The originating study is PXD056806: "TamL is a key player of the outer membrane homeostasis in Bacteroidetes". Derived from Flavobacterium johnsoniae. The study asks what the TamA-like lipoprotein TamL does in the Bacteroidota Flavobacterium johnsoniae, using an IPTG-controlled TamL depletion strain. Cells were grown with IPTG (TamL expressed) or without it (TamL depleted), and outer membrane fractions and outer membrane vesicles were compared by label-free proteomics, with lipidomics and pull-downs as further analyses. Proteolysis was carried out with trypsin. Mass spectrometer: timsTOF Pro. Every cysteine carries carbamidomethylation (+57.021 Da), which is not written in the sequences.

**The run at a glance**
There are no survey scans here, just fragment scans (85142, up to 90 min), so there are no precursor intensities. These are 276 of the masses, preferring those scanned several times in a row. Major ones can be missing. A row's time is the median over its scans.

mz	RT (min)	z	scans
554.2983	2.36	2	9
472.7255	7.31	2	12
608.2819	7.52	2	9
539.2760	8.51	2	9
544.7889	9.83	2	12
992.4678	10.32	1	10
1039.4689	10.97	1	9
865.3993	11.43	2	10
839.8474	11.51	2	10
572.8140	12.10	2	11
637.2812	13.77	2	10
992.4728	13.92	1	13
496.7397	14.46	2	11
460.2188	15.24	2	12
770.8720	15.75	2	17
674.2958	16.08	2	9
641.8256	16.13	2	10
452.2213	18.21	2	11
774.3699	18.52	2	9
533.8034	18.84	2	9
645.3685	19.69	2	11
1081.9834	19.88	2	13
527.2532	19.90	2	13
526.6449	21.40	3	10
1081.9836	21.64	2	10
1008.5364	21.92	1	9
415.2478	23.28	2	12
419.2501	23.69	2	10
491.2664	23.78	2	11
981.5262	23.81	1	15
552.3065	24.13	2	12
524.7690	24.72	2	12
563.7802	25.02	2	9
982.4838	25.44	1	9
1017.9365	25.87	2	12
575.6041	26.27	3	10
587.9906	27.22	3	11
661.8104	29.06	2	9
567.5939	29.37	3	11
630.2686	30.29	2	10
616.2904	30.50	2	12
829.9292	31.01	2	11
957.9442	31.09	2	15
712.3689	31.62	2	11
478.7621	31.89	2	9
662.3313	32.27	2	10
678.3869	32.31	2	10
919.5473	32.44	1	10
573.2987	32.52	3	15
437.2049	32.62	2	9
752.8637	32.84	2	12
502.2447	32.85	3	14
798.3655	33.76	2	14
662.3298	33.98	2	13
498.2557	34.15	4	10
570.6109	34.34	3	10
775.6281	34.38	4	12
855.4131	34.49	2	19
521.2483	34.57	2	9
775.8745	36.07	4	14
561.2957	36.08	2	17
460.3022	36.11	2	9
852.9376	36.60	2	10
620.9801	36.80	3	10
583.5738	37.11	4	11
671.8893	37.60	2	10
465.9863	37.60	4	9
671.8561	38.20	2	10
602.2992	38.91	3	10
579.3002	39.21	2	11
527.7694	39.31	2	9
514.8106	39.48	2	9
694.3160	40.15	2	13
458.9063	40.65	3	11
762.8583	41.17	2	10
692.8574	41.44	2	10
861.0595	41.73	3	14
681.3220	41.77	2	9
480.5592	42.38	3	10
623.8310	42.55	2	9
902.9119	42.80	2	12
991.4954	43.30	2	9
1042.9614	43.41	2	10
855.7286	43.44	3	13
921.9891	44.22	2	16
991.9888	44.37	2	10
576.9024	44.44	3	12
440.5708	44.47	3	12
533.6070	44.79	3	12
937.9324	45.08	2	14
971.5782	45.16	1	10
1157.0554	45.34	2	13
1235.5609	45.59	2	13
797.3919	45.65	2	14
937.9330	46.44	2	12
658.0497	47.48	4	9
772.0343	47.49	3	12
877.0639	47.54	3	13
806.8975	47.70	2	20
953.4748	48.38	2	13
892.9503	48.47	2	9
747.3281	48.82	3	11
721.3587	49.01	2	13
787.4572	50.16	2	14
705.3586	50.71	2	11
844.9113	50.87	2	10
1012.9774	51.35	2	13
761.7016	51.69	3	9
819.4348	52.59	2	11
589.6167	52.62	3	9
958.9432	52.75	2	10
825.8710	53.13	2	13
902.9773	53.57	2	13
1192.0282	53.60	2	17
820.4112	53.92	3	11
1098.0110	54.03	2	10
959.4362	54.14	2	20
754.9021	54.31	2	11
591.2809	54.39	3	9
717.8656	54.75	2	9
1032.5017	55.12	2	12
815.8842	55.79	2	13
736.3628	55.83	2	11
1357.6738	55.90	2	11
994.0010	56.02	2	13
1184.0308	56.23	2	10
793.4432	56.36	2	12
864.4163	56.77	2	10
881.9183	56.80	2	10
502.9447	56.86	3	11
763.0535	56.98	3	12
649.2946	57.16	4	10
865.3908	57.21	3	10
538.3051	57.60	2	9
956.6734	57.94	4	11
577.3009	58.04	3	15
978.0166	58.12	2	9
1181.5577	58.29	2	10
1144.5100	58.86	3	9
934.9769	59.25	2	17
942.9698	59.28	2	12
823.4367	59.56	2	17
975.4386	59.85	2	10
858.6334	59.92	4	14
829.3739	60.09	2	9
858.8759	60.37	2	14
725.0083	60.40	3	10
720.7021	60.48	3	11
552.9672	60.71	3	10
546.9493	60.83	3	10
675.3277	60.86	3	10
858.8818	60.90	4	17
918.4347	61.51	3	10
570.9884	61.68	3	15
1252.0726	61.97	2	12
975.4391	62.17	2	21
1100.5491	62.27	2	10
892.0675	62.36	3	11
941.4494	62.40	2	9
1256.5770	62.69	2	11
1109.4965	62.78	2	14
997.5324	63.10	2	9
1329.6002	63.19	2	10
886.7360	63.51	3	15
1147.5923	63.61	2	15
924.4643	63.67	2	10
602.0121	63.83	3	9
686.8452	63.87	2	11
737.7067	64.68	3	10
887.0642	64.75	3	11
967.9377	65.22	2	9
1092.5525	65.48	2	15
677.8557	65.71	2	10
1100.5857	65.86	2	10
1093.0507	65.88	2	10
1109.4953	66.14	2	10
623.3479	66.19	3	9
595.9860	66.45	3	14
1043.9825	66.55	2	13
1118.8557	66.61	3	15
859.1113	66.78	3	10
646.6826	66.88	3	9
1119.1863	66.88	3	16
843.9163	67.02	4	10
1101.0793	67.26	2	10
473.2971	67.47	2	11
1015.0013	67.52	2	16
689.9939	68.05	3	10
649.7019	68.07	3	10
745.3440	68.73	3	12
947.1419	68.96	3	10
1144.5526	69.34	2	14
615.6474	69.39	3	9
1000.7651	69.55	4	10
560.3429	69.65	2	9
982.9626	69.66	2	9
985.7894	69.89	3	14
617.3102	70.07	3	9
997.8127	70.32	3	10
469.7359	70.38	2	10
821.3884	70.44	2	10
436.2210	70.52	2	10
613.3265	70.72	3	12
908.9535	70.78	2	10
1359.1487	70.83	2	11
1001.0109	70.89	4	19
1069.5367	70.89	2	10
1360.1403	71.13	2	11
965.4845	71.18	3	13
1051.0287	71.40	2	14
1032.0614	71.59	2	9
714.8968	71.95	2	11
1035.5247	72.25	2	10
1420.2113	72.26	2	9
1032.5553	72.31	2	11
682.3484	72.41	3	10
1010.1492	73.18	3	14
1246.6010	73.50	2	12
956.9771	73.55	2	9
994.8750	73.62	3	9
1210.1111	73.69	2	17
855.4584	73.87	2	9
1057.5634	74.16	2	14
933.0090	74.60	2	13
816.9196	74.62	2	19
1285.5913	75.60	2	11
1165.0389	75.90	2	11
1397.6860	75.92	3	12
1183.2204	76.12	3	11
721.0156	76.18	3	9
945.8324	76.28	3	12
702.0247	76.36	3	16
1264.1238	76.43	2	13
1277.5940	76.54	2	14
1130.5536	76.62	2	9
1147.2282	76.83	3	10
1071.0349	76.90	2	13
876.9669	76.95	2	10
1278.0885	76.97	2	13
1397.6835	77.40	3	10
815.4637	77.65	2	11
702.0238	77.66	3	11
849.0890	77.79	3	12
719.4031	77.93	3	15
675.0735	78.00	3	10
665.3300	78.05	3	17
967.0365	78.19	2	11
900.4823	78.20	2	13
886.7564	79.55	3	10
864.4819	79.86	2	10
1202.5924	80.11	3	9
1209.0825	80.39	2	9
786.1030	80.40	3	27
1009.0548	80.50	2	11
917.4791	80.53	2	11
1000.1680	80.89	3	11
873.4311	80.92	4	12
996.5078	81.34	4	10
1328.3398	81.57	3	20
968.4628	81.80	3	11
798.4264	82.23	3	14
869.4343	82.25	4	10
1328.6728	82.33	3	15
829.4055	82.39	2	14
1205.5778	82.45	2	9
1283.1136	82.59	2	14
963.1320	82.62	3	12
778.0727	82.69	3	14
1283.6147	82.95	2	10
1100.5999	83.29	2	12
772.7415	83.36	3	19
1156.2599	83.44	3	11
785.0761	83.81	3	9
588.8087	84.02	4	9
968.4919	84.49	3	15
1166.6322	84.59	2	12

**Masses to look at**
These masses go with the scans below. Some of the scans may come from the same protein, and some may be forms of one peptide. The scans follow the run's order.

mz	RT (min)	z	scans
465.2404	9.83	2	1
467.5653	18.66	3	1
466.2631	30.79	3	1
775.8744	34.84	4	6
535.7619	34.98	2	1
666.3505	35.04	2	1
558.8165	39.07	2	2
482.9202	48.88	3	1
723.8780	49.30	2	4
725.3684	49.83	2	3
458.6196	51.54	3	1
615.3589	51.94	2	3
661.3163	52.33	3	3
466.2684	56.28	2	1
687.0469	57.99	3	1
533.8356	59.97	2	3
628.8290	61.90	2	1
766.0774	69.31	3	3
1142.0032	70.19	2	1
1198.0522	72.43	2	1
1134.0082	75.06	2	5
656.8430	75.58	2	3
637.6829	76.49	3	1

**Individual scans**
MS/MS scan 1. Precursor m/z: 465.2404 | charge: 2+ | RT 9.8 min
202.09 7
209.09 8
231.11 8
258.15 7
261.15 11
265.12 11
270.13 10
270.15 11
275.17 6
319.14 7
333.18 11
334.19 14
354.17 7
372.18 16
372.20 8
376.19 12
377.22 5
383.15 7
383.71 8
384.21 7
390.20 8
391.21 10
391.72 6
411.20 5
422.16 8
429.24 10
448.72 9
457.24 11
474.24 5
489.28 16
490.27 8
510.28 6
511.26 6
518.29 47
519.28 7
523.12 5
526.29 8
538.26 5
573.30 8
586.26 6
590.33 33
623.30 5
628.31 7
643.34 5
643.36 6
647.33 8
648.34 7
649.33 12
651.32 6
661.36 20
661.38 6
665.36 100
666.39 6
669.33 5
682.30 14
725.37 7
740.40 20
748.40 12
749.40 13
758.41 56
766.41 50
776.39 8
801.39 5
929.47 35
Ion assignments:
261.15: y2 +NK
390.20: y3 +E
518.29: y4 +K
665.36: y5 +F
333.18: y5++
766.41: y6 +T
383.71: y6++
265.12: b2 +YT
669.33: b5 +FKE
372.18: y3-H2O
648.34: y5-NH3
748.40: y6-H2O
651.32: b5-H2O
929.47: p
377.22: internal TFK
ID: YTFKENK (prob. 99%)
Source protein: AsmA-like C-terminal region (SAMN05444388_101196, A0A1M5G061)

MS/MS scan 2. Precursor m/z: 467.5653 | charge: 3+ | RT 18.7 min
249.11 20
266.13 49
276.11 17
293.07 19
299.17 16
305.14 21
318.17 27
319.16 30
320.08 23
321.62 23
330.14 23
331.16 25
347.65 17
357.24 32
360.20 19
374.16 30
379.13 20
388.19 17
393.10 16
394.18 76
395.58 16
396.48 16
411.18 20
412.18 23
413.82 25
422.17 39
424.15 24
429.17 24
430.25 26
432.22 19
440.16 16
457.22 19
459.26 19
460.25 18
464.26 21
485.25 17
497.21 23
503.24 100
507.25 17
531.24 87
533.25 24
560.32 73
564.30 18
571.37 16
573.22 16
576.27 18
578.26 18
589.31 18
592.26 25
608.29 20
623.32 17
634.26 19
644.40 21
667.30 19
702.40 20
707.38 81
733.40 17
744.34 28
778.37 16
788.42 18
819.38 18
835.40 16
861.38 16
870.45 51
Ion assignments:
360.20: y3 +GQR
459.26: y4 +V
560.32: y5 +T
707.38: y6 +F
870.45: y7 +Y
266.13: b2 +HQ
394.18: b4 +GA
531.24: b5 +H
347.65: b6++ +Y
623.32: y11-H2O++
305.14: b3-H2O
412.18: b7-H2O++
ID: HQGAHYFTVGQR (prob. 99%)
Source protein: tRNA-specific 2-thiouridylase MnmA (mnmA, A5FHA9)

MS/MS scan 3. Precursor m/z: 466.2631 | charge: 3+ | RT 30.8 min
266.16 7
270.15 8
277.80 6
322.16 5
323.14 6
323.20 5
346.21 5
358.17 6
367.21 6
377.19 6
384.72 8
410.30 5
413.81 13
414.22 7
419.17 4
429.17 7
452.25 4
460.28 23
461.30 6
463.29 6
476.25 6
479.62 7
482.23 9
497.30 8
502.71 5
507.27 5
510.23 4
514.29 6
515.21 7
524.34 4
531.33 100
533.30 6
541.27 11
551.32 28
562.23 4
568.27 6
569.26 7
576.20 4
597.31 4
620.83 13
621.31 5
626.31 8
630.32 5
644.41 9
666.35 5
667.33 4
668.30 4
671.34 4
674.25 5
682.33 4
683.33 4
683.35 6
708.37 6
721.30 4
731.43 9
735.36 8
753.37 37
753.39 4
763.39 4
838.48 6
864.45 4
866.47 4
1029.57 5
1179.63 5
Ion assignments:
460.28: y4
531.33: y5 +A
266.16: y5++
644.41: y6 +I
731.43: y7 +S
666.35: b7
753.37: b8 +S
866.47: b9 +I
514.29: y5-NH3
452.25: b5-H2O
551.32: b6-H2O
735.36: b8-H2O
482.23: internal PTVD[-18.0106]S
ID: AISPTVD[-18.0106]SIAGQKK (prob. 15%) or AISPT[-18.0106]VDSIAGQKK (prob. 10%) or AIS[-18.0106]PTVDSIAGQKK (prob. 10%)
Same sequence; the site is what is uncertain.
Source protein: GldL (gldL, Q5EGM4), if the peptide is right

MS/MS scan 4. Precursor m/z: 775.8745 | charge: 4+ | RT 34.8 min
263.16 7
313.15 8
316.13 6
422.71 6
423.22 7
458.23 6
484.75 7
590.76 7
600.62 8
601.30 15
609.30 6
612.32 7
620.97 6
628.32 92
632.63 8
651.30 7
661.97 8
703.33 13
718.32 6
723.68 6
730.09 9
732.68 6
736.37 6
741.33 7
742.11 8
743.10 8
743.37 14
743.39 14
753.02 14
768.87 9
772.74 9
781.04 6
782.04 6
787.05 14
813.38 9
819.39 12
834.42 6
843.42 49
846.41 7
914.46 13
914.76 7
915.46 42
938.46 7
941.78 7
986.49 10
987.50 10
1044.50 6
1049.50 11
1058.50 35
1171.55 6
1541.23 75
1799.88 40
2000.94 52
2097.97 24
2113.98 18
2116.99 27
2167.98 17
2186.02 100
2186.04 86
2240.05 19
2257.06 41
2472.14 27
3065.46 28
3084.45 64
Ion assignments: none
ID: no reliable match

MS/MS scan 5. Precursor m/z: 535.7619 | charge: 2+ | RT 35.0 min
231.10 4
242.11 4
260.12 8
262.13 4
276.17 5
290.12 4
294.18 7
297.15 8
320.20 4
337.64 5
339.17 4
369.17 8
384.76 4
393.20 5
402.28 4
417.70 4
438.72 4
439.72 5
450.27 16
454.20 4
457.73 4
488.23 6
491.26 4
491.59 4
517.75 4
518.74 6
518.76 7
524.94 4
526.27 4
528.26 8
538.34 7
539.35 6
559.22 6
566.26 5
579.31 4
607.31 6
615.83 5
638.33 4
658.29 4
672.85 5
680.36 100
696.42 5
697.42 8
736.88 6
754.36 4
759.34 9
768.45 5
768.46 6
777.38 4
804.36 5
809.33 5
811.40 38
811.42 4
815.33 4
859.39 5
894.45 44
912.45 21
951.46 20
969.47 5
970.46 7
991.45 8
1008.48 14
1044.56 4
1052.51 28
Ion assignments:
294.18: y2 +FK
450.27: y4 +GV
579.31: y5 +E
680.36: y6 +T
811.40: y7 +M
912.45: y8 +T
969.47: y9 +G
260.12: b3 +TGT
276.17: y2-H2O
951.46: y9-H2O
759.34: b8-H2O
231.10: internal TE
290.12: internal GTM
ID: TGTMTEGVFK (prob. 99%)
Source protein: P-type Zn(2+) transporter (Fjoh_3344, A5FEL0)

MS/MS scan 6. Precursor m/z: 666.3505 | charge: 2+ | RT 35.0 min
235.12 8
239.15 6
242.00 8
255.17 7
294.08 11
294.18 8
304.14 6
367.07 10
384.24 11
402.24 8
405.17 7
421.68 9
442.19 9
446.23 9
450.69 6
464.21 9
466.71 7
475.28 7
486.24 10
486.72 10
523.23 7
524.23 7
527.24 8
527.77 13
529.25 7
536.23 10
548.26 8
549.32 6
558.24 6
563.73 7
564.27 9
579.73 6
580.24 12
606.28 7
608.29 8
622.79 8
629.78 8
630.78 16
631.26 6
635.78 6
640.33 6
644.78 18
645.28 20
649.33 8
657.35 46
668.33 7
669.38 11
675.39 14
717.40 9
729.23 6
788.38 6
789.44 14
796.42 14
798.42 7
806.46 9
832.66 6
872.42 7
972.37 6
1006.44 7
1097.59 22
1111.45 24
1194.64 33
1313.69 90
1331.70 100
Ion assignments:
796.42: y7
1097.59: y10 +STI
1194.64: y11 +P
235.12: b2 +HP
486.24: b9++
657.35: p-H2O++
1331.70: p
ID: HPSTISSFNTLK (prob. 90%)
Source protein: Coenzyme A biosynthesis bifunctional protein CoaBC (coaBC, A0A1M5MB03)

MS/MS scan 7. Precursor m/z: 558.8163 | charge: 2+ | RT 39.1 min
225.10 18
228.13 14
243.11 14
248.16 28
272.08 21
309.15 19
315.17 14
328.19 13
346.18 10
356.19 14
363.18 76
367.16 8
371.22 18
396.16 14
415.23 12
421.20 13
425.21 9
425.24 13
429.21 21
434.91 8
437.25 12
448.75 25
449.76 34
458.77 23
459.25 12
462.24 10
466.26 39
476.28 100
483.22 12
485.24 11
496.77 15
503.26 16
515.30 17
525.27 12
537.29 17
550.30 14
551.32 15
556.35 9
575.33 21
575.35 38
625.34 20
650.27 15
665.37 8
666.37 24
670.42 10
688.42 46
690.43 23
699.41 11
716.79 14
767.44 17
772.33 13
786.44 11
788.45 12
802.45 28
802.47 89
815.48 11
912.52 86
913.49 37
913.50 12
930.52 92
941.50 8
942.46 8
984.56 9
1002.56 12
Ion assignments:
248.16: y2 +TK
363.18: y3 +D
476.28: y4 +I
575.33: y5 +V
688.42: y6 +I
802.47: y7 +N
930.52: y8 +Q
515.30: y9++ +V
315.17: b3 +SVQ
429.21: b4 +N
459.25: y4-NH3
670.42: y6-H2O
912.52: y8-H2O
913.49: y8-NH3
525.27: b5-NH3
550.30: p-NH3++
228.13: internal VQ
243.11: internal QN
328.19: internal VID
ID: SVQNIVIDTK (prob. 99%)
Source protein: AsmA-like C-terminal region (SAMN05444388_101196, A0A1M5G061)

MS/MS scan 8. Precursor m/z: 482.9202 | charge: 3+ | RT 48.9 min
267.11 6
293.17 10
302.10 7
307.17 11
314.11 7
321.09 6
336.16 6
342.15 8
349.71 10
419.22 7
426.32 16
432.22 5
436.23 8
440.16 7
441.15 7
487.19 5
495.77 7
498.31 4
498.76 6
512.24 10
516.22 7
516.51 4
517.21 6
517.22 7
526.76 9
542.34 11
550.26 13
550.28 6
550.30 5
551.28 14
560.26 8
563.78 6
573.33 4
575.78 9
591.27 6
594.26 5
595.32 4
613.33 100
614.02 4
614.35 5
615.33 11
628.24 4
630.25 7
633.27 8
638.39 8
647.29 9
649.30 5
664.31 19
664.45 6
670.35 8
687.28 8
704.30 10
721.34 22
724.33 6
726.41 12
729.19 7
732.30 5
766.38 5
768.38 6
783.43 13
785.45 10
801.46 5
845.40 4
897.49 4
Ion assignments:
436.23: y3 +NFR
550.28: y4 +N
664.31: y5 +N
721.34: y6 +G
498.31: b4
613.33: b5 +D
307.17: b5++
726.41: b6 +L
783.43: b7 +G
897.49: b8 +N
647.29: y5-NH3
704.30: y6-NH3
595.32: b5-H2O
ID: IRIDDLGNNNFR (prob. 99%)
Source protein: Uncharacterized protein (Fjoh_0998, A5FL81)

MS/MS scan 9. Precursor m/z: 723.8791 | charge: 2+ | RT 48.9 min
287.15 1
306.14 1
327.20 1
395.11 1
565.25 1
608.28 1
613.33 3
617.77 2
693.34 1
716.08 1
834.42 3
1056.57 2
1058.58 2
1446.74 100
Ion assignments:
834.42: y7
613.33: b5
1446.74: p
ID: IRIDDLGNNNFR (prob. 60%)
Source protein: Uncharacterized protein (Fjoh_0998, A5FL81), if the peptide is right

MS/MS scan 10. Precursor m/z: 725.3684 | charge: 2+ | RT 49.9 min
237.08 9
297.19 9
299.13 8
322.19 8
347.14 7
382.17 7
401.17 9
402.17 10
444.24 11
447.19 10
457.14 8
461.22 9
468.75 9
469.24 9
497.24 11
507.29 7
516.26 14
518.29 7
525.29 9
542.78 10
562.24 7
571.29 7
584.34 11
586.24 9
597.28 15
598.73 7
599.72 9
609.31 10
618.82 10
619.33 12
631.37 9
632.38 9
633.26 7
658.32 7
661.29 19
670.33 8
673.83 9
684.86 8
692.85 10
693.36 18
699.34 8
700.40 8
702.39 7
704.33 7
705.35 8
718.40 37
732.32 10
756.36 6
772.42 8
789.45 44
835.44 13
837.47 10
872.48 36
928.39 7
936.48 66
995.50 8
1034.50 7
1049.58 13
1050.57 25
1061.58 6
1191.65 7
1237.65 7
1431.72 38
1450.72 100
Ion assignments:
518.29: y5
631.37: y6 +L
718.40: y7 +S
789.45: y8 +A
936.48: y9 +M[+15.9949]
468.75: y9++
1049.58: y10 +L
525.29: y10++
401.17: b4
661.29: b6 +LM[+15.9949]
732.32: b7 +A
444.24: y4-NH3
700.40: y7-H2O
772.42: y8-NH3
872.48: y9-CH4SO
609.31: y12-H2O++
704.33: a7
ID: VDGELM[+15.9949]ASLGNSIK (prob. 90%)
Source protein: GldL (gldL, Q5EGM4)

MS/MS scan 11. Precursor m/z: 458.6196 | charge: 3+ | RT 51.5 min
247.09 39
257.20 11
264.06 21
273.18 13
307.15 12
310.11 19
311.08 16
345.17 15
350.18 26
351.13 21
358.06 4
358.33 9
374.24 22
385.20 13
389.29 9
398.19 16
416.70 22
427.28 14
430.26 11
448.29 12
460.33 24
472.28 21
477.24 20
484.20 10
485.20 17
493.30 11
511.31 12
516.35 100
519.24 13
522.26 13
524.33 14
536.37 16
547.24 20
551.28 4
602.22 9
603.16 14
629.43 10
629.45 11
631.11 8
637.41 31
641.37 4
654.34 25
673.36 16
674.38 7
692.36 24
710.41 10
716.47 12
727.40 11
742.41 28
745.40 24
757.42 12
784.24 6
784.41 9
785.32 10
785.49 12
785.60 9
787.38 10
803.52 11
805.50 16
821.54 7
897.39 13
Ion assignments:
516.35: y5
629.43: y6 +L
716.47: y7 +S
345.17: b3 +TKD
745.40: b7
257.20: y2-H2O
785.49: y8-H2O
727.40: b7-H2O
ID: TKDILSSLGAIKK (prob. 90%)
Source protein: Coenzyme A biosynthesis bifunctional protein CoaBC (coaBC, A0A1M5MB03)

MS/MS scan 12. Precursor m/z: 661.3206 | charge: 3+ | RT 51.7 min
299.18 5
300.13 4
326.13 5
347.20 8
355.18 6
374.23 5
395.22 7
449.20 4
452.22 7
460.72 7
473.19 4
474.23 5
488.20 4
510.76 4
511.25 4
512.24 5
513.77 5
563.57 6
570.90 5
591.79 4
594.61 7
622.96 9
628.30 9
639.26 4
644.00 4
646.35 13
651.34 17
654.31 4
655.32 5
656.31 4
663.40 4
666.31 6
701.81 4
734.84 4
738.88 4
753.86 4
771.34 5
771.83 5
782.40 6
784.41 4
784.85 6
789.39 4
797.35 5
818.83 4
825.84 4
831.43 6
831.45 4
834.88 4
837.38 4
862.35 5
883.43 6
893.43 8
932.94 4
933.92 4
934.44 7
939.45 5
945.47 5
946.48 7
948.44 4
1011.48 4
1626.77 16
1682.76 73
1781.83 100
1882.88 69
Ion assignments:
374.23: y3 +NLK
651.34: y5 +NY
782.40: y6 +M
883.43: y7 +T
1011.48: y8 +Q
784.85: y13++
1682.76: y15 +GG
1781.83: y16 +V
594.61: y16+++
1882.88: y17 +T
355.18: b8++
666.31: b13++
628.30: y10-H2O++
932.94: y17-H2O++
591.79: b12-H2O++
655.32: p-H2O+++
ID: VTVGGTHGFDQTMNYNLK (prob. 99%)
Source protein: AsmA-like C-terminal region (SAMN05444388_101196, A0A1M5G061)

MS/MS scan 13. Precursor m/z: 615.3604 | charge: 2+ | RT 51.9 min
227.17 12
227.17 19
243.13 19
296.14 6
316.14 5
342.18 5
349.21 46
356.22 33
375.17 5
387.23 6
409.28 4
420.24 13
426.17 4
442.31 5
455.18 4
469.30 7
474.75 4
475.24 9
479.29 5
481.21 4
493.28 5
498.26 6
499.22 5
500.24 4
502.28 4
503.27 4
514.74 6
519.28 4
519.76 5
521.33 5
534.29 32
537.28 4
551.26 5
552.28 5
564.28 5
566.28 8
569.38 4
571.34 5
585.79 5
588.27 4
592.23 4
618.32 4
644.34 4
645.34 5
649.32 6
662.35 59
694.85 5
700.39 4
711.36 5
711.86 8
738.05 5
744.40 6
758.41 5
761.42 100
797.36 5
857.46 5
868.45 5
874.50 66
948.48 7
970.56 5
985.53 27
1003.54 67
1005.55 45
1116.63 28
Ion assignments:
349.21: y3 +TTK
420.24: y4 +A
534.29: y5 +N
662.35: y6 +Q
761.42: y7 +V
874.50: y8 +L
1003.54: y9 +E
502.28: y9++
1116.63: y10 +L
227.17: b2 +IL
356.22: b3 +E
469.30: b4 +L
644.34: y6-H2O
744.40: y7-NH3
857.46: y8-NH3
985.53: y9-H2O
493.28: y9-H2O++
342.18: internal VQN
ID: ILELVQNATTK (prob. 99%)
Source protein: P-type Zn(2+) transporter (Fjoh_3344, A5FEL0)

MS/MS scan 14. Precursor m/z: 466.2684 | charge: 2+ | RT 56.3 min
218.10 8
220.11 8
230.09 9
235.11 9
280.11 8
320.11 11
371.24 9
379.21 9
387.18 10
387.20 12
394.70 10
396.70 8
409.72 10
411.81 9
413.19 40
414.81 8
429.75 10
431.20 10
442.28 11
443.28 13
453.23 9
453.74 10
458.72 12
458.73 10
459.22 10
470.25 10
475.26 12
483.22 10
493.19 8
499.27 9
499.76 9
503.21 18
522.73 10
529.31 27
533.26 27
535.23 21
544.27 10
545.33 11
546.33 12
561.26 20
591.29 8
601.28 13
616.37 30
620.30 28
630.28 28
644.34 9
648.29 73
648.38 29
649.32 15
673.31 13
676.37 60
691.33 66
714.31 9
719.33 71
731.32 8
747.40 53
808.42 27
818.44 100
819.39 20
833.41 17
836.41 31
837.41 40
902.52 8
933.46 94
Ion assignments:
545.33: y5
616.37: y6 +A
747.40: y7 +M
818.44: y8 +A
409.72: y8++
387.20: b4
ID: IAMAIDIGK (prob. 95%)
Source protein: P-type Zn(2+) transporter (Fjoh_3344, A5FEL0)

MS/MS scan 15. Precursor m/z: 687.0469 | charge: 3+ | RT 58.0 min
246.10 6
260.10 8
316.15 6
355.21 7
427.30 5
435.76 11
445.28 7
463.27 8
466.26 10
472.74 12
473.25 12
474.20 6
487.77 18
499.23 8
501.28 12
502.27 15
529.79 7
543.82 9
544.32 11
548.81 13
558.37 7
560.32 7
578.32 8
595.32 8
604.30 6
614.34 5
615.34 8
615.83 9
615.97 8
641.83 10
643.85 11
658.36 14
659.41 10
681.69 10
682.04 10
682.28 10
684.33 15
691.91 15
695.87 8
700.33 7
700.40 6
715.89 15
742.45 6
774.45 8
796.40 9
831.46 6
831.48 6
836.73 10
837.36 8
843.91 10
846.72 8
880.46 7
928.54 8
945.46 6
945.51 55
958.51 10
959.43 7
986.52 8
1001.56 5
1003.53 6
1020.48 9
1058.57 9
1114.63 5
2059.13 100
Ion assignments:
445.28: y4
558.37: y5 +I
659.41: y6 +T
774.45: y7 +N[+0.9840]
831.46: y8 +G
945.51: y9 +N
473.25: y9++
1058.57: y10 +I
529.79: y10++
595.32: y11++ +M
715.89: y14++ +LAG
742.45: b7
435.76: b9++ +AG
1001.56: b10 +M
501.28: b10++
1114.63: b11 +I
548.81: b11-H2O++
2059.13: p
ID: KKGDTVLAGMINGN[+0.9840]TIAQVK (prob. 75%) or KKGDTVLAGMIN[+0.9840]GNTIAQVK (prob. 20%)
Same sequence; the site is what is uncertain.
Source protein: P-type Zn(2+) transporter (Fjoh_3344, A5FEL0)

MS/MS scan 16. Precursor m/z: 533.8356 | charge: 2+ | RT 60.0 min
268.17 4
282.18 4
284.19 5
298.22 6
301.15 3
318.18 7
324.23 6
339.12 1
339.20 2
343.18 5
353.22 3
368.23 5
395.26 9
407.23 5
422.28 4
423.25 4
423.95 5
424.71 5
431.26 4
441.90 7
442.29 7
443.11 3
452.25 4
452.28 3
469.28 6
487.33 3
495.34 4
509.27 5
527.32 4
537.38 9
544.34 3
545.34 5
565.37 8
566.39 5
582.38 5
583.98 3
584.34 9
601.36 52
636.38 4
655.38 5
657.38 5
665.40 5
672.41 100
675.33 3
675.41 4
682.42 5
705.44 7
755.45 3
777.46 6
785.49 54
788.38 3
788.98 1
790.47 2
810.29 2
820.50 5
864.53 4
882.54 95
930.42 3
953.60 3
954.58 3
Ion assignments:
318.18: y3 +NGK
431.26: y4 +I
544.34: y5 +I
601.36: y6 +G
672.41: y7 +A
785.49: y8 +I
882.54: y9 +P
282.18: b3 +IAP
301.15: y3-NH3
527.32: y5-NH3
584.34: y6-NH3
655.38: y7-NH3
284.19: internal GII
339.20: internal PIAG
353.22: internal APIA
452.28: internal PIAGI
565.37: internal PIAGII
ID: IAPIAGIINGK (prob. 99%)
Source protein: AsmA-like C-terminal region (SAMN05444388_101196, A0A1M5G061)

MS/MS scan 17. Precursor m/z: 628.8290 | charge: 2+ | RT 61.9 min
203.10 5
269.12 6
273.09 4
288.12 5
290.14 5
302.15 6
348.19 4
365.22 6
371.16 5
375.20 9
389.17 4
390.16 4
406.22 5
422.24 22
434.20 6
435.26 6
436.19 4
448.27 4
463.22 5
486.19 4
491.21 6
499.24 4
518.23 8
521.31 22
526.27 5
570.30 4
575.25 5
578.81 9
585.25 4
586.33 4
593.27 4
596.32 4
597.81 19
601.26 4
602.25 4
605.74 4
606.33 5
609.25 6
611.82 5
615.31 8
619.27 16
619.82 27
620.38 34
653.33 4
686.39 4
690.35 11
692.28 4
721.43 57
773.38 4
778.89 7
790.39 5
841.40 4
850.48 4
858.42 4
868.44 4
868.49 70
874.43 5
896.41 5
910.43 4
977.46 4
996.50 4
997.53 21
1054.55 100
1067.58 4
Ion assignments:
365.22: y3 +FAK
422.24: y4 +G
521.31: y5 +V
620.38: y6 +V
721.43: y7 +T
868.49: y8 +F
997.53: y9 +E
1054.55: y10 +G
203.10: b2 +TT
389.17: b4 +GE
348.19: y3-NH3
850.48: y8-H2O
371.16: b4-H2O
518.23: b5-H2O
619.27: b6-H2O
874.43: b9-H2O
619.82: p-H2O++
375.20: internal VGFA
ID: TTGEFTVVGFAK (prob. 99%)
Source protein: AsmA-like C-terminal region (SAMN05444388_101196, A0A1M5G061)

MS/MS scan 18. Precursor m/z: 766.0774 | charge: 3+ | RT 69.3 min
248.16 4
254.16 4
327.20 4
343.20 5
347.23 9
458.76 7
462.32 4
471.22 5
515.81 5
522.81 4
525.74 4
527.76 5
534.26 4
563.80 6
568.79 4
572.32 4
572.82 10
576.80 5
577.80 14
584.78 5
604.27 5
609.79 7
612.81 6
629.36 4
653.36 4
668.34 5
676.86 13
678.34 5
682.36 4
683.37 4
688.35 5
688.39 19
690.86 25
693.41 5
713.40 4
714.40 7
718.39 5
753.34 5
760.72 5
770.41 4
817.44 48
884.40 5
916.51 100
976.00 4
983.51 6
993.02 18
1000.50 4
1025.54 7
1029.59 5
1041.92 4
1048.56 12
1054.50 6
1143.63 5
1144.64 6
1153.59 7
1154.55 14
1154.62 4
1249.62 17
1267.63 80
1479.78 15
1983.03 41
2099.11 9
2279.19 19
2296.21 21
Ion assignments:
248.16: y2 +TK
347.23: y3 +V
688.39: y6 +NNI
817.44: y7 +E
916.51: y8 +V
458.76: y8++
1029.59: y9 +I
1143.63: y10 +N
572.32: y10++
1983.03: y17
1048.56: y18++ +L
713.40: b6
1054.50: b9 +PDE
527.76: b9++
1153.59: b10 +V
1267.63: b11 +N
690.86: b12++ +I
1479.78: b13 +V
563.80: y10-NH3++
983.51: y17-NH3++
568.79: b10-NH3++
1249.62: b11-H2O
682.36: b12-NH3++
2296.21: p
327.20: internal VNI
471.22: internal ENNI
ID: SLLDQRPDEVNIVENNIVTK (prob. 99%)
Source protein: P-type Zn(2+) transporter (Fjoh_3344, A5FEL0)

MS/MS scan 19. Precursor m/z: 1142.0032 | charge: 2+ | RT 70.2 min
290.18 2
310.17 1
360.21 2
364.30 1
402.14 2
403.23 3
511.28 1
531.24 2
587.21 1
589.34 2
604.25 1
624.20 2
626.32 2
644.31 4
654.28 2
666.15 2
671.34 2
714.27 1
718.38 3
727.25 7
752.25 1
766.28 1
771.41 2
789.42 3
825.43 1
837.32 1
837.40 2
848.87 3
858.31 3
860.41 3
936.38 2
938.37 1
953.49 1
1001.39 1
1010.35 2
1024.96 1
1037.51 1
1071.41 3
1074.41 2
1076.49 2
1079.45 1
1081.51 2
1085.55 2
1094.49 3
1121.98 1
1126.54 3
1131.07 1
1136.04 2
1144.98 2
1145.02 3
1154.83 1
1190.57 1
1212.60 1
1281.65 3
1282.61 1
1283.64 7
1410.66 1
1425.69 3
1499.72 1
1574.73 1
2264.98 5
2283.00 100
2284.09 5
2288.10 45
Ion assignments:
310.17: y2 +YK
953.49: y8
1212.60: y10 +QM
1283.64: y11 +A
1425.69: y13 +AA
1024.96: y18++
727.25: b6
858.31: b7 +M
1071.41: b10 +AAA
936.38: b9-CH4SO
2283.00: p
ID: YAEEM[+15.9949]SMAAAQMESLNSLYK (prob. 75%) or YAEEMSM[+15.9949]AAAQMESLNSLYK (prob. 15%)
Same sequence; the site is what is uncertain.
Source protein: GldL (gldL, Q5EGM4)

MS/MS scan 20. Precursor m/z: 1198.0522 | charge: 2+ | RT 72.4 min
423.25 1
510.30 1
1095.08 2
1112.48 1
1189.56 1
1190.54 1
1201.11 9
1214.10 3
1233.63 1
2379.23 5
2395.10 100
Ion assignments:
423.25: y3 +LYK
510.30: y4 +S
1112.48: b10
2395.10: p
ID: KYAEEMSMAAAQMESLNSLYK (prob. 60%)
Source protein: GldL (gldL, Q5EGM4), if the peptide is right

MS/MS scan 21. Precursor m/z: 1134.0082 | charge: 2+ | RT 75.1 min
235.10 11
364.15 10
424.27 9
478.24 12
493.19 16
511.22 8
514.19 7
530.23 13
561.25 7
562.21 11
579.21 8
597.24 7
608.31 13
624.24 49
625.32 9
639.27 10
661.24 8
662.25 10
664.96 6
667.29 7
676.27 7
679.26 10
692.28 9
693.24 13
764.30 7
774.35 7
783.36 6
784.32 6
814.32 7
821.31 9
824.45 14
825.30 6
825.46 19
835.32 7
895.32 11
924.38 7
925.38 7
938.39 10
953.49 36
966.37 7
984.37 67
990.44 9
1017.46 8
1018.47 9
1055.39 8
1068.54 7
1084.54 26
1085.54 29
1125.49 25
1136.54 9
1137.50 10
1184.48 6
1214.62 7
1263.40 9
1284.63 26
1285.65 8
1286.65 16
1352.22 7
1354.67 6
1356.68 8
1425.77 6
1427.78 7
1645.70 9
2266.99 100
Ion assignments:
824.45: y7
953.49: y8 +E
1084.54: y9 +M
1354.67: y12 +AAQ
235.10: b2 +YA
364.15: b3 +E
493.19: b4 +E
624.24: b5 +M
984.37: b9
895.32: b8-H2O
966.37: b9-H2O
1125.49: p-NH3++
2266.99: p
1085.54: y9 13C
ID: YAEEMSMAAAQMESLNSLYK (prob. 90%)
Source protein: GldL (gldL, Q5EGM4)

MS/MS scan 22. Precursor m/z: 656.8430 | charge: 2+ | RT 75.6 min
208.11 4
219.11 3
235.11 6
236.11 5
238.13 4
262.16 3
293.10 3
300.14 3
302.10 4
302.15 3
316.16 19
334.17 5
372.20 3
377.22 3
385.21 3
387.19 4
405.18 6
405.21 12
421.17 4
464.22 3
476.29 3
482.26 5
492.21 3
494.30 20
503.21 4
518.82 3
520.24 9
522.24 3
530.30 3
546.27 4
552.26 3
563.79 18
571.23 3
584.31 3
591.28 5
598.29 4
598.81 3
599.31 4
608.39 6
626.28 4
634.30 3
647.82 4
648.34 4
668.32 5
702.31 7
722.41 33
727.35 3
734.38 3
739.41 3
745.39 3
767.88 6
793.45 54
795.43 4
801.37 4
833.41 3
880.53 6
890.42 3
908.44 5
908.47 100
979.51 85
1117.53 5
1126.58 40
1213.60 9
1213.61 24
Ion assignments:
494.30: y4
722.41: y6 +DL
793.45: y7 +A
908.47: y8 +D
979.51: y9 +A
1126.58: y10 +F
563.79: y10++
1213.61: y11 +S
334.17: b3 +VSF
405.21: b4 +A
520.24: b5 +D
591.28: b6 +A
476.29: y4-H2O
598.29: y11-H2O++
316.16: b3-H2O
801.37: b8-H2O
648.34: p-NH3++
219.11: internal FA
235.11: internal SF
302.10: internal DAD
405.18: internal FADA
421.17: internal SFAD
ID: VSFADADLSLFK (prob. 99%)
Source protein: AsmA-like C-terminal region (SAMN05444388_101196, A0A1M5G061)

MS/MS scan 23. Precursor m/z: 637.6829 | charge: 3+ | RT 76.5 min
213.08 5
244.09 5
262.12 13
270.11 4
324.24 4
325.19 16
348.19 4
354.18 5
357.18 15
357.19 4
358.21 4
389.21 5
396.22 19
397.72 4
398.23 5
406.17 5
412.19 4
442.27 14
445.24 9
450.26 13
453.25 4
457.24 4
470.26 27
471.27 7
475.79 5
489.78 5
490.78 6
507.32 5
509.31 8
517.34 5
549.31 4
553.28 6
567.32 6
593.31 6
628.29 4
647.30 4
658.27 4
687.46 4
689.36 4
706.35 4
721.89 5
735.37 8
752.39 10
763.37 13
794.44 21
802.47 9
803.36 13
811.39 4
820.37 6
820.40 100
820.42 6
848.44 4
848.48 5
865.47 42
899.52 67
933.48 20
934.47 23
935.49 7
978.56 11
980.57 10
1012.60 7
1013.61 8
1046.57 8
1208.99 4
Ion assignments:
358.21: y3 +NPK
445.24: y4 +S
706.35: y6 +NF
763.37: y7 +G
820.40: y8 +G
933.48: y9 +I
1046.57: y10 +I
357.18: b3 +LEN
470.26: b4 +I
567.32: b5 +P
794.44: b7 +IN
865.47: b8 +A
978.56: b9 +I
803.36: y8-NH3
549.31: b5-H2O
848.44: b8-NH3
442.27: a4
244.09: internal EN
262.12: internal NF
325.19: internal NIP
396.22: internal PINA
406.17: internal GNFS
509.31: internal PINAI
ID: LENIPINAIIGGNFSNPK (prob. 99%)
Source protein: AsmA-like C-terminal region (SAMN05444388_101196, A0A1M5G061)

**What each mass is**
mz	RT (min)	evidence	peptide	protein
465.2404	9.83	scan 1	YTFKENK	AsmA-like C-terminal region (A0A1M5G061)
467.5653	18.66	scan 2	HQGAHYFTVGQR	mnmA
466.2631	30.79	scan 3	AISPTVD[-18.0106]SIAGQKK (only a guess)	gldL, if the peptide is right
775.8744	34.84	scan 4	not assigned	-
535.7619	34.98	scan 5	TGTMTEGVFK	P-type Zn(2+) transporter (A5FEL0)
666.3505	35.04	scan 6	HPSTISSFNTLK	coaBC
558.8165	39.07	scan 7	SVQNIVIDTK	AsmA-like C-terminal region (A0A1M5G061)
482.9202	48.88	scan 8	IRIDDLGNNNFR	Uncharacterized protein (A5FL81)
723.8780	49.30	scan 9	IRIDDLGNNNFR (uncertain)	Uncharacterized protein (A5FL81), if the peptide is right
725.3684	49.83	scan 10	VDGELM[+15.9949]ASLGNSIK	gldL
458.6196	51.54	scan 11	TKDILSSLGAIKK	coaBC
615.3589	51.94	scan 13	ILELVQNATTK	P-type Zn(2+) transporter (A5FEL0)
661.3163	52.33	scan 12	VTVGGTHGFDQTMNYNLK	AsmA-like C-terminal region (A0A1M5G061)
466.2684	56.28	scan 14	IAMAIDIGK	P-type Zn(2+) transporter (A5FEL0)
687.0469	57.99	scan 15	KKGDTVLAGMINGN[+0.9840]TIAQVK (site uncertain)	P-type Zn(2+) transporter (A5FEL0)
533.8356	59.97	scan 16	IAPIAGIINGK	AsmA-like C-terminal region (A0A1M5G061)
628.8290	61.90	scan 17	TTGEFTVVGFAK	AsmA-like C-terminal region (A0A1M5G061)
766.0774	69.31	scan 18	SLLDQRPDEVNIVENNIVTK	P-type Zn(2+) transporter (A5FEL0)
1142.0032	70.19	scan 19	YAEEM[+15.9949]SMAAAQMESLNSLYK (site uncertain)	gldL
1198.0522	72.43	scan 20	KYAEEMSMAAAQMESLNSLYK (uncertain)	gldL, if the peptide is right
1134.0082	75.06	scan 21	YAEEMSMAAAQMESLNSLYK	gldL
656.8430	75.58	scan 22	VSFADADLSLFK	AsmA-like C-terminal region (A0A1M5G061)
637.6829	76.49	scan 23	LENIPINAIIGGNFSNPK	AsmA-like C-terminal region (A0A1M5G061)

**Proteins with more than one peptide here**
- Scans 1, 7, 12, 16, 17, 22 and 23: 7 peptides of AsmA-like C-terminal region (SAMN05444388_101196, A0A1M5G061). These scans cover residues 47-58, 233-239, 293-304, 334-343, 631-641, 730-747 and 774-791 of its 867 residues.
- Scans 5, 13, 14, 15 and 18: 5 peptides of P-type Zn(2+) transporter (Fjoh_3344, A5FEL0). These scans cover residues 158-177, 225-244, 257-267, 367-376 and 598-606 of its 663 residues.
- Scans 6 and 11: 2 peptides of Coenzyme A biosynthesis bifunctional protein CoaBC (coaBC, A0A1M5MB03). These scans cover residues 134-145 and 308-320 of its 404 residues.
- Scans 10, 19 and 21: 2 peptides of GldL (gldL, Q5EGM4). These scans cover residues 109-122 and 144-163 of its 215 residues. Scans 3 and 20 may belong here too.